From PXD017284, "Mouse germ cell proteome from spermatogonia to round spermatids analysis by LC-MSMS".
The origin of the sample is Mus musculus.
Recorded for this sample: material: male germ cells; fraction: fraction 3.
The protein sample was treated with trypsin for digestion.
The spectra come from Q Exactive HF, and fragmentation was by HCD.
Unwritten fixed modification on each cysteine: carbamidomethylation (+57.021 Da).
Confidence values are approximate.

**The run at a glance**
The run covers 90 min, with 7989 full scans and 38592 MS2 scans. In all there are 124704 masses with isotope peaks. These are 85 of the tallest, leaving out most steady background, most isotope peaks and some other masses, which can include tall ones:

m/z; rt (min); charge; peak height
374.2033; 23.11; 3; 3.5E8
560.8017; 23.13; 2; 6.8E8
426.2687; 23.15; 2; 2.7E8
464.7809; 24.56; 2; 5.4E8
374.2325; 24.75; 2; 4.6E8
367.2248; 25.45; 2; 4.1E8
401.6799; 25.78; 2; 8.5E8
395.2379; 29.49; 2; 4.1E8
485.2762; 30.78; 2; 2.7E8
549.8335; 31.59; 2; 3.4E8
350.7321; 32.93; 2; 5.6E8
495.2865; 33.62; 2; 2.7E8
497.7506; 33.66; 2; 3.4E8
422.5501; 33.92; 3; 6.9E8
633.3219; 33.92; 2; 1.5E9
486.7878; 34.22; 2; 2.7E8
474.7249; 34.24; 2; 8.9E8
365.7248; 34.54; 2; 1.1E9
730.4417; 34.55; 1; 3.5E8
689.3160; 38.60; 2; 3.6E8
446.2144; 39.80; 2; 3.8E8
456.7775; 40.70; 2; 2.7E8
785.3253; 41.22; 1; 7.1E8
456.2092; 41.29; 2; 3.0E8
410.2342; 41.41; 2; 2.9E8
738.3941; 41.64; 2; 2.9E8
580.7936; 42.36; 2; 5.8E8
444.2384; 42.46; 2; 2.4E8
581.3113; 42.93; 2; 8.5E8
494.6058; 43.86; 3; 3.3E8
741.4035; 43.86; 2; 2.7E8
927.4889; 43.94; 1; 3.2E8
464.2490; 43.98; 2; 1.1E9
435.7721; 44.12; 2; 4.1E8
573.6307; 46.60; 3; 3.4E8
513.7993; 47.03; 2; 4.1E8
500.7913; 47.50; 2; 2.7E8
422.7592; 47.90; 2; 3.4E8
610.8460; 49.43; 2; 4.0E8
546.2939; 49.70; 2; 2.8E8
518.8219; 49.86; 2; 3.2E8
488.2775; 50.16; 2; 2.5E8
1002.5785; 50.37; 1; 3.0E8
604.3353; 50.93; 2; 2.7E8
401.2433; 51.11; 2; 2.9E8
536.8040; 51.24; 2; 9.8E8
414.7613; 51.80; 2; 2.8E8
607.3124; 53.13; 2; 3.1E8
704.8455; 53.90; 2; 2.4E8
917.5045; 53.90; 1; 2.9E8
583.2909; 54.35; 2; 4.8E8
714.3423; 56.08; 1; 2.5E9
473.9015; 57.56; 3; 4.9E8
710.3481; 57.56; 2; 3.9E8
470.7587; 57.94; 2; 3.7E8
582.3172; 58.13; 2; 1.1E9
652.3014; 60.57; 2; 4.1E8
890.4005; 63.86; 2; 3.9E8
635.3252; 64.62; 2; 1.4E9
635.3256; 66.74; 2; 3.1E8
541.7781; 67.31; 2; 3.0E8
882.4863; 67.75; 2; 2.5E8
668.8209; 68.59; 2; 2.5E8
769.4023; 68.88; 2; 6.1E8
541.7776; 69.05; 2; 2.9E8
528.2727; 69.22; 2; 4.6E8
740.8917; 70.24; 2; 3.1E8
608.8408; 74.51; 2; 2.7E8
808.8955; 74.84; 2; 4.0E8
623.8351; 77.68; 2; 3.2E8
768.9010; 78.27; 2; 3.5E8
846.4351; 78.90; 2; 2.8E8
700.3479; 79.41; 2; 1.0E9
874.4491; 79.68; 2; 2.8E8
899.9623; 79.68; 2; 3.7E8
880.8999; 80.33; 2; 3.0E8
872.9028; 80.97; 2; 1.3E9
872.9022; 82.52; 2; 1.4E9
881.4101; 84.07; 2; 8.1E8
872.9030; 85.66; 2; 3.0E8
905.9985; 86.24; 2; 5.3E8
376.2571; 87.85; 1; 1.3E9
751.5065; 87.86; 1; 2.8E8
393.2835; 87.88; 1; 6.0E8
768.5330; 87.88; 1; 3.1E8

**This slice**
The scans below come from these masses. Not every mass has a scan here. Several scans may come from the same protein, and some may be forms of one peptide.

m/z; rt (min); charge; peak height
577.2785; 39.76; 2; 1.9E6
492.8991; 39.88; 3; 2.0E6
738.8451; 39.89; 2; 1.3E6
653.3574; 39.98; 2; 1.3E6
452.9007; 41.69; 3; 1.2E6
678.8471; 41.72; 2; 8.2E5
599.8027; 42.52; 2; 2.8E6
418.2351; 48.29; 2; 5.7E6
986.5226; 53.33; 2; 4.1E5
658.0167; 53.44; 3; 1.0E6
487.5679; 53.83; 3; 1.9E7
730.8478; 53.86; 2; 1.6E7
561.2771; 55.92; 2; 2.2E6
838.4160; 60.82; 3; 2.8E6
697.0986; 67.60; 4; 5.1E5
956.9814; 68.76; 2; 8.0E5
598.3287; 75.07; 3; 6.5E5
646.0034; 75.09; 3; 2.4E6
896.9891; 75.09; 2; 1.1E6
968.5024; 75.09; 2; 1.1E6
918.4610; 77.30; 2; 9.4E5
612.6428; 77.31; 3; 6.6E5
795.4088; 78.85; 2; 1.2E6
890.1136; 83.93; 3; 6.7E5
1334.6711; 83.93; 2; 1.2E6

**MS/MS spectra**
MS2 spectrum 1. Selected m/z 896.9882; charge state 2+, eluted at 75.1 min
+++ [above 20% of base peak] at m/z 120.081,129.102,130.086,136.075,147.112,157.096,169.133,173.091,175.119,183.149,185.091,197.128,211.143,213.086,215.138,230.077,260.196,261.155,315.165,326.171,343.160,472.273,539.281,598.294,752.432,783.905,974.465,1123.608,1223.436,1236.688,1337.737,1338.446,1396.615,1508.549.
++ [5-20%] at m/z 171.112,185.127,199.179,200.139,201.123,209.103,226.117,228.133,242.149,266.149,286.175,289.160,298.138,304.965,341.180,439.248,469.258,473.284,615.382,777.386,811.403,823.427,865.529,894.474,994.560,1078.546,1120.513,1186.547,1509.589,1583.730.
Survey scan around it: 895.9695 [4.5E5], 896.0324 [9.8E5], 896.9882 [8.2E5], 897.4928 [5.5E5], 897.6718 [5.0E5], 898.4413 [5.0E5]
Assignment: N[+0.9840]GGLITLEELHQQVLK 95%
Ion assignments: 147.112 -> y1 | 260.196 -> y2 | 615.382 -> y5 | 752.432 -> y6 | 865.529 -> y7 | 994.560 -> y8 | 1123.608 -> y9 | 1236.688 -> y10 | 1337.737 -> y11 | 230.077 -> b3 | 343.160 -> b4 | 129.102 -> y1-H2O | 130.086 -> y1-NH3 | 539.281 -> b6-H2O | 315.165 -> a4 | 228.133 -> GGL internal

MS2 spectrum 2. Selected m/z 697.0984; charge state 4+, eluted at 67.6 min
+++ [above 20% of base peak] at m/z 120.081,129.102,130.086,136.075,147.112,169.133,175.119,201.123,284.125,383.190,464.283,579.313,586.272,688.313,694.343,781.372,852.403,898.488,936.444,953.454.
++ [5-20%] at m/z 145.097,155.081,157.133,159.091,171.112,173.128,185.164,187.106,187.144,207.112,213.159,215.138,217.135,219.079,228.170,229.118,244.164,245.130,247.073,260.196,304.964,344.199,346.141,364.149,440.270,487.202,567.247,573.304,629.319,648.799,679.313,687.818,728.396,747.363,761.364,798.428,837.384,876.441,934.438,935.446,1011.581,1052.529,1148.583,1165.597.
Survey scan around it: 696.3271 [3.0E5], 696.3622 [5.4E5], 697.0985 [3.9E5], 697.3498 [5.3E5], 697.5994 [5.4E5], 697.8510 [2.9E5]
Assignment: VKDMVSFEVPDHHVLVTASN[+0.9840]DGFIK 98%
Ion assignments: 147.112 -> y1 | 260.196 -> y2 | 464.283 -> y4 | 579.313 -> y5 | 694.343 -> y6 | 781.372 -> y7 | 852.403 -> y8 | 953.454 -> y9 | 1052.529 -> y10 | 1165.597 -> y11 | 228.170 -> b2 | 573.304 -> b5 | 936.444 -> b8 | 761.364 -> b13++ | 129.102 -> y1-H2O | 130.086 -> y1-NH3 | 935.446 -> y9-H2O | 1148.583 -> y11-NH3 | 346.141 -> DMV internal | 364.149 -> SFE internal | 487.202 -> PDHH internal | 586.272 -> PDHHV internal | 120.081 -> imm. F

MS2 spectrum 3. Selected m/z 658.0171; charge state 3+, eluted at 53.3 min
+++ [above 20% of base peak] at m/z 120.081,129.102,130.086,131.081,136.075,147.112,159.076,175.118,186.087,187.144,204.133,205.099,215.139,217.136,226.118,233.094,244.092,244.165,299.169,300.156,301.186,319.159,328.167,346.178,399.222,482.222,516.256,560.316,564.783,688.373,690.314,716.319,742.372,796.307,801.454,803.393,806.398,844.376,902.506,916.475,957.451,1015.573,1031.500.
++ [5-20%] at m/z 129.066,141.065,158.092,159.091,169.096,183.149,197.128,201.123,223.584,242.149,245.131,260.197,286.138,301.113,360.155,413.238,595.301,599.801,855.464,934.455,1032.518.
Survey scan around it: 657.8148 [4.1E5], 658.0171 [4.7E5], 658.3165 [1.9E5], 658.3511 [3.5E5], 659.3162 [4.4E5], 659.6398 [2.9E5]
Assignment: KGDEGTQQLLTLQSQVAR 90%
Ion assignments: 175.118 -> y1 | 560.316 -> y5 | 688.373 -> y6 | 801.454 -> y7 | 902.506 -> y8 | 716.319 -> b7 | 844.376 -> b8 | 957.451 -> b9 | 158.092 -> y1-NH3 | 169.096 -> b2-NH3 | 299.169 -> QVA internal

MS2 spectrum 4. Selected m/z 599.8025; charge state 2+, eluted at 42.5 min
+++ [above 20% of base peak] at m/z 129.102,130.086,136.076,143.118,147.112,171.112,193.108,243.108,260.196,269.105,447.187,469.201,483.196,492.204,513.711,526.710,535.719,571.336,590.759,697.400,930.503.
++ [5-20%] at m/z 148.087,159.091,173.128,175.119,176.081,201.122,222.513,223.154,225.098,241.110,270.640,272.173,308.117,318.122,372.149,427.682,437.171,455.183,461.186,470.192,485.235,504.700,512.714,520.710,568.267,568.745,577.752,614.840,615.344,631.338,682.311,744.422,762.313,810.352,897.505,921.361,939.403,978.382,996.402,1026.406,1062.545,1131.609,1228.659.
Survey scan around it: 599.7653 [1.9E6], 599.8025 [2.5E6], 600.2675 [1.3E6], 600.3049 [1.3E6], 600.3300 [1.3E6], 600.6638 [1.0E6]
Assignment: HMWINQELK 99%
Ion assignments: 147.112 -> y1 | 260.196 -> y2 | 631.338 -> y5 | 744.422 -> y6 | 930.503 -> y7 | 269.105 -> b2 | 455.183 -> b3 | 568.267 -> b4 | 682.311 -> b5 | 939.403 -> b7 | 129.102 -> y1-H2O | 130.086 -> y1-NH3 | 437.171 -> b3-H2O | 241.110 -> a2 | 372.149 -> NQE internal | 485.235 -> INQE internal | 159.091 -> imm. W

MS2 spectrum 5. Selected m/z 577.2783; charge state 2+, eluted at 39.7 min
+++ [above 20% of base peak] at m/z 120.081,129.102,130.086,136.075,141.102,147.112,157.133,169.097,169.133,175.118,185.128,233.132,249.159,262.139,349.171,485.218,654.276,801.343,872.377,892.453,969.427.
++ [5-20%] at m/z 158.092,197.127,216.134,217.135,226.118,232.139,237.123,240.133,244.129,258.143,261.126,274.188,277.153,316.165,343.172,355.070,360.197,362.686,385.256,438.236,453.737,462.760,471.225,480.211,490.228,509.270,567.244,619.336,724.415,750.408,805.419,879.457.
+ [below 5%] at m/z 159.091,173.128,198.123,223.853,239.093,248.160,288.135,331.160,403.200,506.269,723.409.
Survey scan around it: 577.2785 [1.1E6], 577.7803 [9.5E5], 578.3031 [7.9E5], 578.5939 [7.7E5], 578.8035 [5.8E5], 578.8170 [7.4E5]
Assignment: IAPAFSSMSN[+0.9840]K 99%
Ion assignments: 147.112 -> y1 | 262.139 -> y2 | 349.171 -> y3 | 480.211 -> y4 | 567.244 -> y5 | 654.276 -> y6 | 801.343 -> y7 | 872.377 -> y8 | 969.427 -> y9 | 485.218 -> y9++ | 185.128 -> b2 | 129.102 -> y1-H2O | 130.086 -> y1-NH3 | 244.129 -> y2-H2O | 331.160 -> y3-H2O | 157.133 -> a2 | 240.133 -> APA internal | 316.165 -> PAF internal | 490.228 -> PAFSS internal | 120.081 -> imm. F

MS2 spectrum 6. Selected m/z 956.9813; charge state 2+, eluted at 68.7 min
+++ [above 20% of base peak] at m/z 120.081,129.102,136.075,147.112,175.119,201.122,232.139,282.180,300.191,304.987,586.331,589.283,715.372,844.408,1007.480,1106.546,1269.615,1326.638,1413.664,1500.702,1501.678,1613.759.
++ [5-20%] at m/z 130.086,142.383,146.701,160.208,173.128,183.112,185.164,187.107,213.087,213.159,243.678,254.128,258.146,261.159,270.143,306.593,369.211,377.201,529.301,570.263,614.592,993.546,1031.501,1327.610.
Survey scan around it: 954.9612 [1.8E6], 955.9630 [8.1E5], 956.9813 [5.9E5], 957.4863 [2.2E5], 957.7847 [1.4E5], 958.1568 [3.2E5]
Assignment: LSVLSSGYVYEEGPSLGR 99%
Ion assignments: 175.119 -> y1 | 232.139 -> y2 | 529.301 -> y5 | 586.331 -> y6 | 715.372 -> y7 | 844.408 -> y8 | 1007.480 -> y9 | 1106.546 -> y10 | 1269.615 -> y11 | 1326.638 -> y12 | 1413.664 -> y13 | 1500.702 -> y14 | 1613.759 -> y15 | 201.122 -> b2 | 300.191 -> b3 | 183.112 -> b2-H2O | 282.180 -> b3-H2O | 173.128 -> a2 | 185.164 -> VL-CO internal | 187.107 -> SV internal | 213.159 -> VL internal | 258.146 -> SLG internal | 136.075 -> imm. Y

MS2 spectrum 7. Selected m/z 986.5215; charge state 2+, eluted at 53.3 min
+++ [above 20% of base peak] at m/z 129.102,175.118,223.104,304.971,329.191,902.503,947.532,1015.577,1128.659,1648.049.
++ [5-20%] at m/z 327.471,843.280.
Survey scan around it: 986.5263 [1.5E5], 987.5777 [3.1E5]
Assignment: KGDEGTQQLLTLQSQVAR 60%
Ion assignments: 175.118 -> y1 | 902.503 -> y8 | 1015.577 -> y9 | 1128.659 -> y10

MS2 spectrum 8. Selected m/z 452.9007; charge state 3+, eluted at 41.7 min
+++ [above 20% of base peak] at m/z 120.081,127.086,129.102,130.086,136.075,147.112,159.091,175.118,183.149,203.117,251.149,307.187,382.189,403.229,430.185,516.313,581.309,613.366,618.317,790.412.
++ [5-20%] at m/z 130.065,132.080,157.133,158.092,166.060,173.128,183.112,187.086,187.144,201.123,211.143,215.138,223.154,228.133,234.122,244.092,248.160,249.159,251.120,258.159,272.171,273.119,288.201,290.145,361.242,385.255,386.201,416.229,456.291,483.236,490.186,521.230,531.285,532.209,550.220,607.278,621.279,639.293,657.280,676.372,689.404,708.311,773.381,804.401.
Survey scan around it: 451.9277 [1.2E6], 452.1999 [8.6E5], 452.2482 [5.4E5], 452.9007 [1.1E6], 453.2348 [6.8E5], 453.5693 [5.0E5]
Assignment: LHMTSSSPLLDR 99%
Ion assignments: 175.118 -> y1 | 290.145 -> y2 | 403.229 -> y3 | 516.313 -> y4 | 613.366 -> y5 | 307.187 -> y5++ | 251.149 -> b2 | 382.189 -> b3 | 483.236 -> b4 | 158.092 -> y1-NH3 | 273.119 -> y2-NH3 | 386.201 -> y3-NH3 | 639.293 -> b6-H2O | 223.154 -> a2

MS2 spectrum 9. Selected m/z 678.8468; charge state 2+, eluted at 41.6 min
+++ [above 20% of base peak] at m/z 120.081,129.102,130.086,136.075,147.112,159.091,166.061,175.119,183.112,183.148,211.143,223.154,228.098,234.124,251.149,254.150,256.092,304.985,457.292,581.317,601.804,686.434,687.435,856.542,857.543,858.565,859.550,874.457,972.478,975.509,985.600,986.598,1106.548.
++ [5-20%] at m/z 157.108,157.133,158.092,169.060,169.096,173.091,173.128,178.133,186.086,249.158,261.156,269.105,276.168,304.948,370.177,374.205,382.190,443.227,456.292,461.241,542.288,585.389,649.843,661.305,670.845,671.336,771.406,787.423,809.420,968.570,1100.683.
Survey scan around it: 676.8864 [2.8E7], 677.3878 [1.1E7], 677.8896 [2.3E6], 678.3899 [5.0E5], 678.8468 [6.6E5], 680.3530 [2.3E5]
Same neutral mass as scan 8, at another charge and at about the same time. The peaks in common include scan 8's b2, b3 and y1.
Assignment: LHMTSSSPLLDR 90%
Ion assignments: 175.119 -> y1 | 787.423 -> y7 | 874.457 -> y8 | 975.509 -> y9 | 1106.548 -> y10 | 251.149 -> b2 | 382.190 -> b3 | 157.108 -> y1-H2O | 158.092 -> y1-NH3 | 223.154 -> a2

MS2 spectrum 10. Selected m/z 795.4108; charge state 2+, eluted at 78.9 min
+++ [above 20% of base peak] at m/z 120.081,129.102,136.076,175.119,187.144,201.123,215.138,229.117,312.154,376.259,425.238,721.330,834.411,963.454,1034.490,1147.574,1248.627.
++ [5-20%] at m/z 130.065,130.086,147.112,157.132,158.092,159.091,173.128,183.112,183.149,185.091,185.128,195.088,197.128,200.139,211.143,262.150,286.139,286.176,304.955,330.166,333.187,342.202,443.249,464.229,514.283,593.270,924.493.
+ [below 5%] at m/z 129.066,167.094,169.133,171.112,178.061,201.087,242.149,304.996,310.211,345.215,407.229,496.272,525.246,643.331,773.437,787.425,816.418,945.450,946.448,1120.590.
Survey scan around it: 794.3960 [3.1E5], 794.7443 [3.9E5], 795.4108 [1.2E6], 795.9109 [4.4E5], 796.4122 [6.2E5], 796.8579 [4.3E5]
Assignment: LDLTLAELQEMASR 99%
Ion assignments: 175.119 -> y1 | 262.150 -> y2 | 333.187 -> y3 | 464.229 -> y4 | 593.270 -> y5 | 721.330 -> y6 | 834.411 -> y7 | 963.454 -> y8 | 1034.490 -> y9 | 1147.574 -> y10 | 1248.627 -> y11 | 229.117 -> b2 | 342.202 -> b3 | 443.249 -> b4 | 158.092 -> y1-NH3 | 945.450 -> y8-H2O | 425.238 -> b4-H2O | 201.123 -> a2 | 157.132 -> LA-CO internal | 185.128 -> LA internal | 187.144 -> LT-CO internal | 197.128 -> LT-H2O internal | 201.087 -> AE internal | 215.138 -> LT internal | 242.149 -> LQ internal | 286.176 -> TLA internal | 312.154 -> DLT-H2O internal | 330.166 -> DLT internal | 946.448 -> y8-H2O isotope

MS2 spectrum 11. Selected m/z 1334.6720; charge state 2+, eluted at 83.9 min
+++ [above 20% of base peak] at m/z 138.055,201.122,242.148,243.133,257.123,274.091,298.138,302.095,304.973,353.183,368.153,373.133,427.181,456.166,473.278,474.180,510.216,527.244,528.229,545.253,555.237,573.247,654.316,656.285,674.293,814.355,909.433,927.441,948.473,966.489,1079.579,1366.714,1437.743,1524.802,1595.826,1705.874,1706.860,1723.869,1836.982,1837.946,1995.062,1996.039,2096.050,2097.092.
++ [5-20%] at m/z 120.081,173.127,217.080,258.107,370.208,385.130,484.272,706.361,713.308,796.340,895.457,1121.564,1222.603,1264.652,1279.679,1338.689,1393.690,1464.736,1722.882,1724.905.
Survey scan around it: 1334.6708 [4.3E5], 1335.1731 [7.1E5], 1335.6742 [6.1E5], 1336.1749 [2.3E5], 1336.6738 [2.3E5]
Assignment: AGEDTVTGTLQASASSIHALQQQLEL 99%
Ion assignments: 1079.579 -> y9 | 1279.679 -> y11 | 1366.714 -> y12 | 1437.743 -> y13 | 1524.802 -> y14 | 1595.826 -> y15 | 1723.869 -> y16 | 1836.982 -> y17 | 1995.062 -> y19 | 2096.050 -> y20 | 258.107 -> b3 | 373.133 -> b4 | 474.180 -> b5 | 573.247 -> b6 | 674.293 -> b7 | 243.133 -> y2-H2O | 484.272 -> y4-H2O | 1705.874 -> y16-H2O | 1706.860 -> y16-NH3 | 456.166 -> b5-H2O | 555.237 -> b6-H2O | 656.285 -> b7-H2O | 713.308 -> b8-H2O | 814.355 -> b9-H2O | 927.441 -> b10-H2O | 545.253 -> a6 | 173.127 -> TV-CO internal | 201.122 -> TV internal | 217.080 -> DT internal | 242.148 -> LQ internal | 257.123 -> QQ internal | 302.095 -> GED internal | 370.208 -> LQQ internal

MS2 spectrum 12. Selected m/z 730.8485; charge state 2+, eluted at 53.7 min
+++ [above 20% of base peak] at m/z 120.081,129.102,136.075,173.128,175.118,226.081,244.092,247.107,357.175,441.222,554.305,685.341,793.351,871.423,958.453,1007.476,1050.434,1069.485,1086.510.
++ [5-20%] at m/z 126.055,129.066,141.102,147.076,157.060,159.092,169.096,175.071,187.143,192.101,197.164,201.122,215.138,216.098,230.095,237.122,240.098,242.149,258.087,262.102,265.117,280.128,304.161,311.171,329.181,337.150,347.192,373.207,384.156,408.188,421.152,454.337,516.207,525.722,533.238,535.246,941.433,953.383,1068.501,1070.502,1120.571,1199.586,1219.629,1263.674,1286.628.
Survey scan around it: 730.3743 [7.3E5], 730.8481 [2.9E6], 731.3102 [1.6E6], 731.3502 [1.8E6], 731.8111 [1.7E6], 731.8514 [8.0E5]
Assignment: SSSIQSWMLHER 99%
Ion assignments: 175.118 -> y1 | 304.161 -> y2 | 441.222 -> y3 | 554.305 -> y4 | 685.341 -> y5 | 871.423 -> y6 | 958.453 -> y7 | 1086.510 -> y8 | 1199.586 -> y9 | 1286.628 -> y10 | 175.071 -> b2 | 262.102 -> b3 | 941.433 -> y7-NH3 | 1068.501 -> y8-H2O | 1069.485 -> y8-NH3 | 535.246 -> y8-NH3++ | 157.060 -> b2-H2O | 244.092 -> b3-H2O | 357.175 -> b4-H2O | 147.076 -> a2 | 173.128 -> SI-CO internal | 201.122 -> SI internal | 216.098 -> QS internal | 242.149 -> IQ internal | 311.171 -> SIQ-H2O internal | 329.181 -> SIQ internal | 159.092 -> imm. W
Probable co-eluting peptide: YTFPCPYCPEK [z=2] - 265.117 -> b2 | 373.207 -> y3 | 533.238 -> y4 | 793.351 -> y6 | 953.383 -> y7 | 1050.434 -> y8

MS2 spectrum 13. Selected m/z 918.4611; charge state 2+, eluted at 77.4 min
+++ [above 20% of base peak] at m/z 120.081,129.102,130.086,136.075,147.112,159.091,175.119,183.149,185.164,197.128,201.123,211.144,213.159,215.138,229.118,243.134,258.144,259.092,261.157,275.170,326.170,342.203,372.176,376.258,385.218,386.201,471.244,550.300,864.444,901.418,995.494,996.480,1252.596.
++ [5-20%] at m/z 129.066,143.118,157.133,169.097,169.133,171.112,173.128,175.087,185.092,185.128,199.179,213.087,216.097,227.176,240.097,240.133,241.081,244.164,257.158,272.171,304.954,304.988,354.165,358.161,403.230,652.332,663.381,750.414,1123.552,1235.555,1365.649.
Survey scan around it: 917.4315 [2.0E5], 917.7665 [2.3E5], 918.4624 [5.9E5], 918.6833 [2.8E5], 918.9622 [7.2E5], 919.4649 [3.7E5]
Assignment: LVEEIEQMNSLFQQK 99%
Ion assignments: 147.112 -> y1 | 275.170 -> y2 | 403.230 -> y3 | 550.300 -> y4 | 663.381 -> y5 | 750.414 -> y6 | 995.494 -> y8 | 1123.552 -> y9 | 1252.596 -> y10 | 213.159 -> b2 | 342.203 -> b3 | 471.244 -> b4 | 129.102 -> y1-H2O | 130.086 -> y1-NH3 | 257.158 -> y2-H2O | 258.144 -> y2-NH3 | 385.218 -> y3-H2O | 386.201 -> y3-NH3 | 185.164 -> a2 | 173.128 -> SL-CO internal | 201.123 -> SL internal | 215.138 -> EI-CO internal | 229.118 -> VE internal | 241.081 -> EE-H2O internal | 243.134 -> EI internal | 259.092 -> EE internal | 261.157 -> LF internal | 354.165 -> EEI-H2O internal | 358.161 -> VEE internal | 372.176 -> EEI internal | 120.081 -> imm. F

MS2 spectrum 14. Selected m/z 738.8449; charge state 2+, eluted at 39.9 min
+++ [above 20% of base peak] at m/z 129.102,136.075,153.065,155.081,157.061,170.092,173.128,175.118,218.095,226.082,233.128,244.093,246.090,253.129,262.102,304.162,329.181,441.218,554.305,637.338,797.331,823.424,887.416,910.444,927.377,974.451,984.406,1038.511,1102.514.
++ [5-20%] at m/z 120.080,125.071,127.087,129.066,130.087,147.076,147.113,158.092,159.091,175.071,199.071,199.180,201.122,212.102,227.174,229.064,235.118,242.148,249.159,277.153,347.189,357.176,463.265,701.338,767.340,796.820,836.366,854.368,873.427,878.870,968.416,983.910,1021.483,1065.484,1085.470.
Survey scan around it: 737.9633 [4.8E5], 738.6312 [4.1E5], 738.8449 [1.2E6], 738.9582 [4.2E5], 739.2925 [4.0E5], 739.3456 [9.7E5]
Against scan 12, this peptide measures about 15.99 Da heavier. The peaks in common include that scan's b2, b3, y1, y2, y3 and y4. Shifted by that mass: that scan's y5 to 701.338, y6 to 887.416, y7 to 974.451, y8 to 1102.514.
Assignment: SSSIQSWM[+15.9949]LHER 99%
Ion assignments: 175.118 -> y1 | 304.162 -> y2 | 441.218 -> y3 | 554.305 -> y4 | 701.338 -> y5 | 887.416 -> y6 | 974.451 -> y7 | 1102.514 -> y8 | 175.071 -> b2 | 262.102 -> b3 | 158.092 -> y1-NH3 | 637.338 -> y5-CH4SO | 823.424 -> y6-CH4SO | 910.444 -> y7-CH4SO | 1038.511 -> y8-CH4SO | 1085.470 -> y8-NH3 | 157.061 -> b2-H2O | 244.093 -> b3-H2O | 357.176 -> b4-H2O | 147.076 -> a2 | 329.181 -> SIQ internal | 159.091 -> imm. W

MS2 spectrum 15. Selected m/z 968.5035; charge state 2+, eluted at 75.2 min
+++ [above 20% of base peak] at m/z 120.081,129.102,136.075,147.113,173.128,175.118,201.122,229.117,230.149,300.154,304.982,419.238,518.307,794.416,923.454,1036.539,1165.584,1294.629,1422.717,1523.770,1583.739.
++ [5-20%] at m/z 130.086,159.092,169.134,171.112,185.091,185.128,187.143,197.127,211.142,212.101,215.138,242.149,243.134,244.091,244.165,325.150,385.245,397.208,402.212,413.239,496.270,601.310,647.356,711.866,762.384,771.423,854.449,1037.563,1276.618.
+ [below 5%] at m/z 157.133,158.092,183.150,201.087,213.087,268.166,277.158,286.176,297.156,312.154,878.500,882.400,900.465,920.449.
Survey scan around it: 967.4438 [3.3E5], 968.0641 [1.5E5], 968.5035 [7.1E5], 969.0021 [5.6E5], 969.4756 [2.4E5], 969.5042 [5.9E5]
Assignment: VEALTKEELEFEVPFR 99%
Ion assignments: 175.118 -> y1 | 419.238 -> y3 | 518.307 -> y4 | 794.416 -> y6 | 923.454 -> y7 | 1036.539 -> y8 | 1165.584 -> y9 | 1294.629 -> y10 | 1422.717 -> y11 | 711.866 -> y11++ | 1523.770 -> y12 | 762.384 -> y12++ | 854.449 -> y14++ | 229.117 -> b2 | 300.154 -> b3 | 413.239 -> b4 | 771.423 -> b7 | 900.465 -> b8 | 158.092 -> y1-NH3 | 402.212 -> y3-NH3 | 1276.618 -> y10-H2O | 496.270 -> b5-H2O | 201.122 -> a2 | 385.245 -> a4 | 157.133 -> AL-CO internal | 169.134 -> VP-CO internal | 185.128 -> AL internal | 187.143 -> LT-CO internal | 197.127 -> VP internal | 201.087 -> EA internal | 215.138 -> LT internal | 230.149 -> TK internal | 243.134 -> EL internal | 268.166 -> ALT-H2O internal | 286.176 -> ALT internal | 120.081 -> imm. F

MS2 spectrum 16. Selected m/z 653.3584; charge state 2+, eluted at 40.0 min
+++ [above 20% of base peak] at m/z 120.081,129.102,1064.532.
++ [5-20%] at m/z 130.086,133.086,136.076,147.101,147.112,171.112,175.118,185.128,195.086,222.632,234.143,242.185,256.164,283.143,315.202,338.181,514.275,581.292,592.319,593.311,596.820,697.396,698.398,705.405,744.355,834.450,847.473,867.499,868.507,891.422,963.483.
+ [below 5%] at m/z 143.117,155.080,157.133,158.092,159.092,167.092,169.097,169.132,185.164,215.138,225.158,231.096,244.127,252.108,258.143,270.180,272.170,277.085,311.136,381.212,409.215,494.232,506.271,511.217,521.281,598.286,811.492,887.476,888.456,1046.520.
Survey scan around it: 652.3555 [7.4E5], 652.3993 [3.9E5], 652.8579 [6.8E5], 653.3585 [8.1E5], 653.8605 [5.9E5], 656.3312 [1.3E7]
Assignment: IKTEEIAAFQR 99%
Ion assignments: 175.118 -> y1 | 521.281 -> y4 | 592.319 -> y5 | 705.405 -> y6 | 834.450 -> y7 | 963.483 -> y8 | 1064.532 -> y9 | 596.820 -> y10++ | 242.185 -> b2 | 158.092 -> y1-NH3 | 409.215 -> y7-NH3++ | 1046.520 -> y9-H2O | 225.158 -> b2-NH3 | 256.164 -> IAA internal | 120.081 -> imm. F

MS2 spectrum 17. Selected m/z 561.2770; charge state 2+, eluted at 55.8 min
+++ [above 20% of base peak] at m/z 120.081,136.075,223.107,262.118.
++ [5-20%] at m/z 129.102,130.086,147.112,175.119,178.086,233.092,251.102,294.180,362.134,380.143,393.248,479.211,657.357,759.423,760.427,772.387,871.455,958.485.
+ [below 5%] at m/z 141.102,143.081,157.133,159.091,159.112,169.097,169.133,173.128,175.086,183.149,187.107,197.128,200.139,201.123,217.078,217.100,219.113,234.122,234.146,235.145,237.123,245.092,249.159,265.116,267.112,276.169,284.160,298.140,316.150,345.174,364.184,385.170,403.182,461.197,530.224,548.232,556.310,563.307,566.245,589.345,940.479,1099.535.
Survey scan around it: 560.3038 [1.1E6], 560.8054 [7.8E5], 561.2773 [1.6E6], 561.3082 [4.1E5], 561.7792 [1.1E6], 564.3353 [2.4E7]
Assignment: YSVDTYVFK 99%
Ion assignments: 147.112 -> y1 | 294.180 -> y2 | 393.248 -> y3 | 556.310 -> y4 | 657.357 -> y5 | 772.387 -> y6 | 871.455 -> y7 | 958.485 -> y8 | 251.102 -> b2 | 566.245 -> b5 | 129.102 -> y1-H2O | 130.086 -> y1-NH3 | 276.169 -> y2-H2O | 940.479 -> y8-H2O | 233.092 -> b2-H2O | 548.232 -> b5-H2O | 223.107 -> a2 | 159.112 -> SV-CO internal | 169.097 -> SV-H2O internal | 187.107 -> SV internal | 237.123 -> TY-CO internal | 265.116 -> TY internal | 298.140 -> VDT-H2O internal | 316.150 -> VDT internal | 362.134 -> DTY-H2O internal | 364.184 -> TYV internal | 380.143 -> DTY internal | 403.182 -> SVDT internal | 479.211 -> VDTY internal | 120.081 -> imm. F | 136.075 -> imm. Y

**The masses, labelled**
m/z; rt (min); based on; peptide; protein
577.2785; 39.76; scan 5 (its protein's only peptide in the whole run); IAPAFSSMSN[+0.9840]K; Txnl1 (rests on one peptide)
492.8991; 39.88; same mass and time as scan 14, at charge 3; SSSIQSWM[+15.9949]LHER; Predicted gene 15107 (B1B0X0)
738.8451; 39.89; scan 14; SSSIQSWM[+15.9949]LHER; Predicted gene 15107 (B1B0X0)
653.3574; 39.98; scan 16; IKTEEIAAFQR; Kif7
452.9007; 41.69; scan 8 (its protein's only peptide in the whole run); LHMTSSSPLLDR; Ofd1 (rests on one peptide)
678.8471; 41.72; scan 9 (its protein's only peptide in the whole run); LHMTSSSPLLDR; Ofd1 (rests on one peptide)
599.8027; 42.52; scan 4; HMWINQELK; Kif7
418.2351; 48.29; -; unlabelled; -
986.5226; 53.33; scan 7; KGDEGTQQLLTLQSQVAR (uncertain); Kif7, if the peptide is right
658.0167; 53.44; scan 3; KGDEGTQQLLTLQSQVAR; Kif7
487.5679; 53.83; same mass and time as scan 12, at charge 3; SSSIQSWMLHER; Predicted gene 15107 (B1B0X0)
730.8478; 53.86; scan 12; SSSIQSWMLHER; Predicted gene 15107 (B1B0X0)
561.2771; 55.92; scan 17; YSVDTYVFK; Uevld
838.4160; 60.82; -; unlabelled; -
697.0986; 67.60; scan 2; VKDMVSFEVPDHHVLVTASN[+0.9840]DGFIK; Pak1ip1
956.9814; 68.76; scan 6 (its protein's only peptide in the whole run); LSVLSSGYVYEEGPSLGR; Hlcs (rests on one peptide)
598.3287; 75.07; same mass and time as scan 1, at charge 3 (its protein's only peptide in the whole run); N[+0.9840]GGLITLEELHQQVLK; Snf8 (rests on one peptide)
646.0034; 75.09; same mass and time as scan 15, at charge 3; VEALTKEELEFEVPFR; Supt16h
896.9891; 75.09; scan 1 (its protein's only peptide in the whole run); N[+0.9840]GGLITLEELHQQVLK; Snf8 (rests on one peptide)
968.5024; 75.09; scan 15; VEALTKEELEFEVPFR; Supt16h
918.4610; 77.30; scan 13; LVEEIEQMNSLFQQK; Tp53bp2
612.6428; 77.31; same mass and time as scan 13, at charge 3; LVEEIEQMNSLFQQK; Tp53bp2
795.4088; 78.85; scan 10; LDLTLAELQEMASR; Tp53bp2
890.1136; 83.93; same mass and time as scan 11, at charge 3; AGEDTVTGTLQASASSIHALQQQLEL; Uevld
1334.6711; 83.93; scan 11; AGEDTVTGTLQASASSIHALQQQLEL; Uevld

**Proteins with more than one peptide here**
- Scans 3, 4 and 16: 3 peptides of Kinesin-like protein KIF7 (Kif7, B7ZNG0). These scans cover residues 481-498, 884-894 and 1205-1213 of its 1348 residues. Scan 7 may belong here too.
- Scans 10 and 13: 2 peptides of Apoptosis-stimulating of p53 protein 2 (Tp53bp2, Q8CG79). These scans cover residues 124-137 and 210-224 of its 1128 residues.
- Scans 11 and 17: 2 peptides of Ubiquitin-conjugating enzyme E2 variant 3 (Uevld, Q3U1V6). These scans cover residues 37-45 and 446-471 of its 471 residues.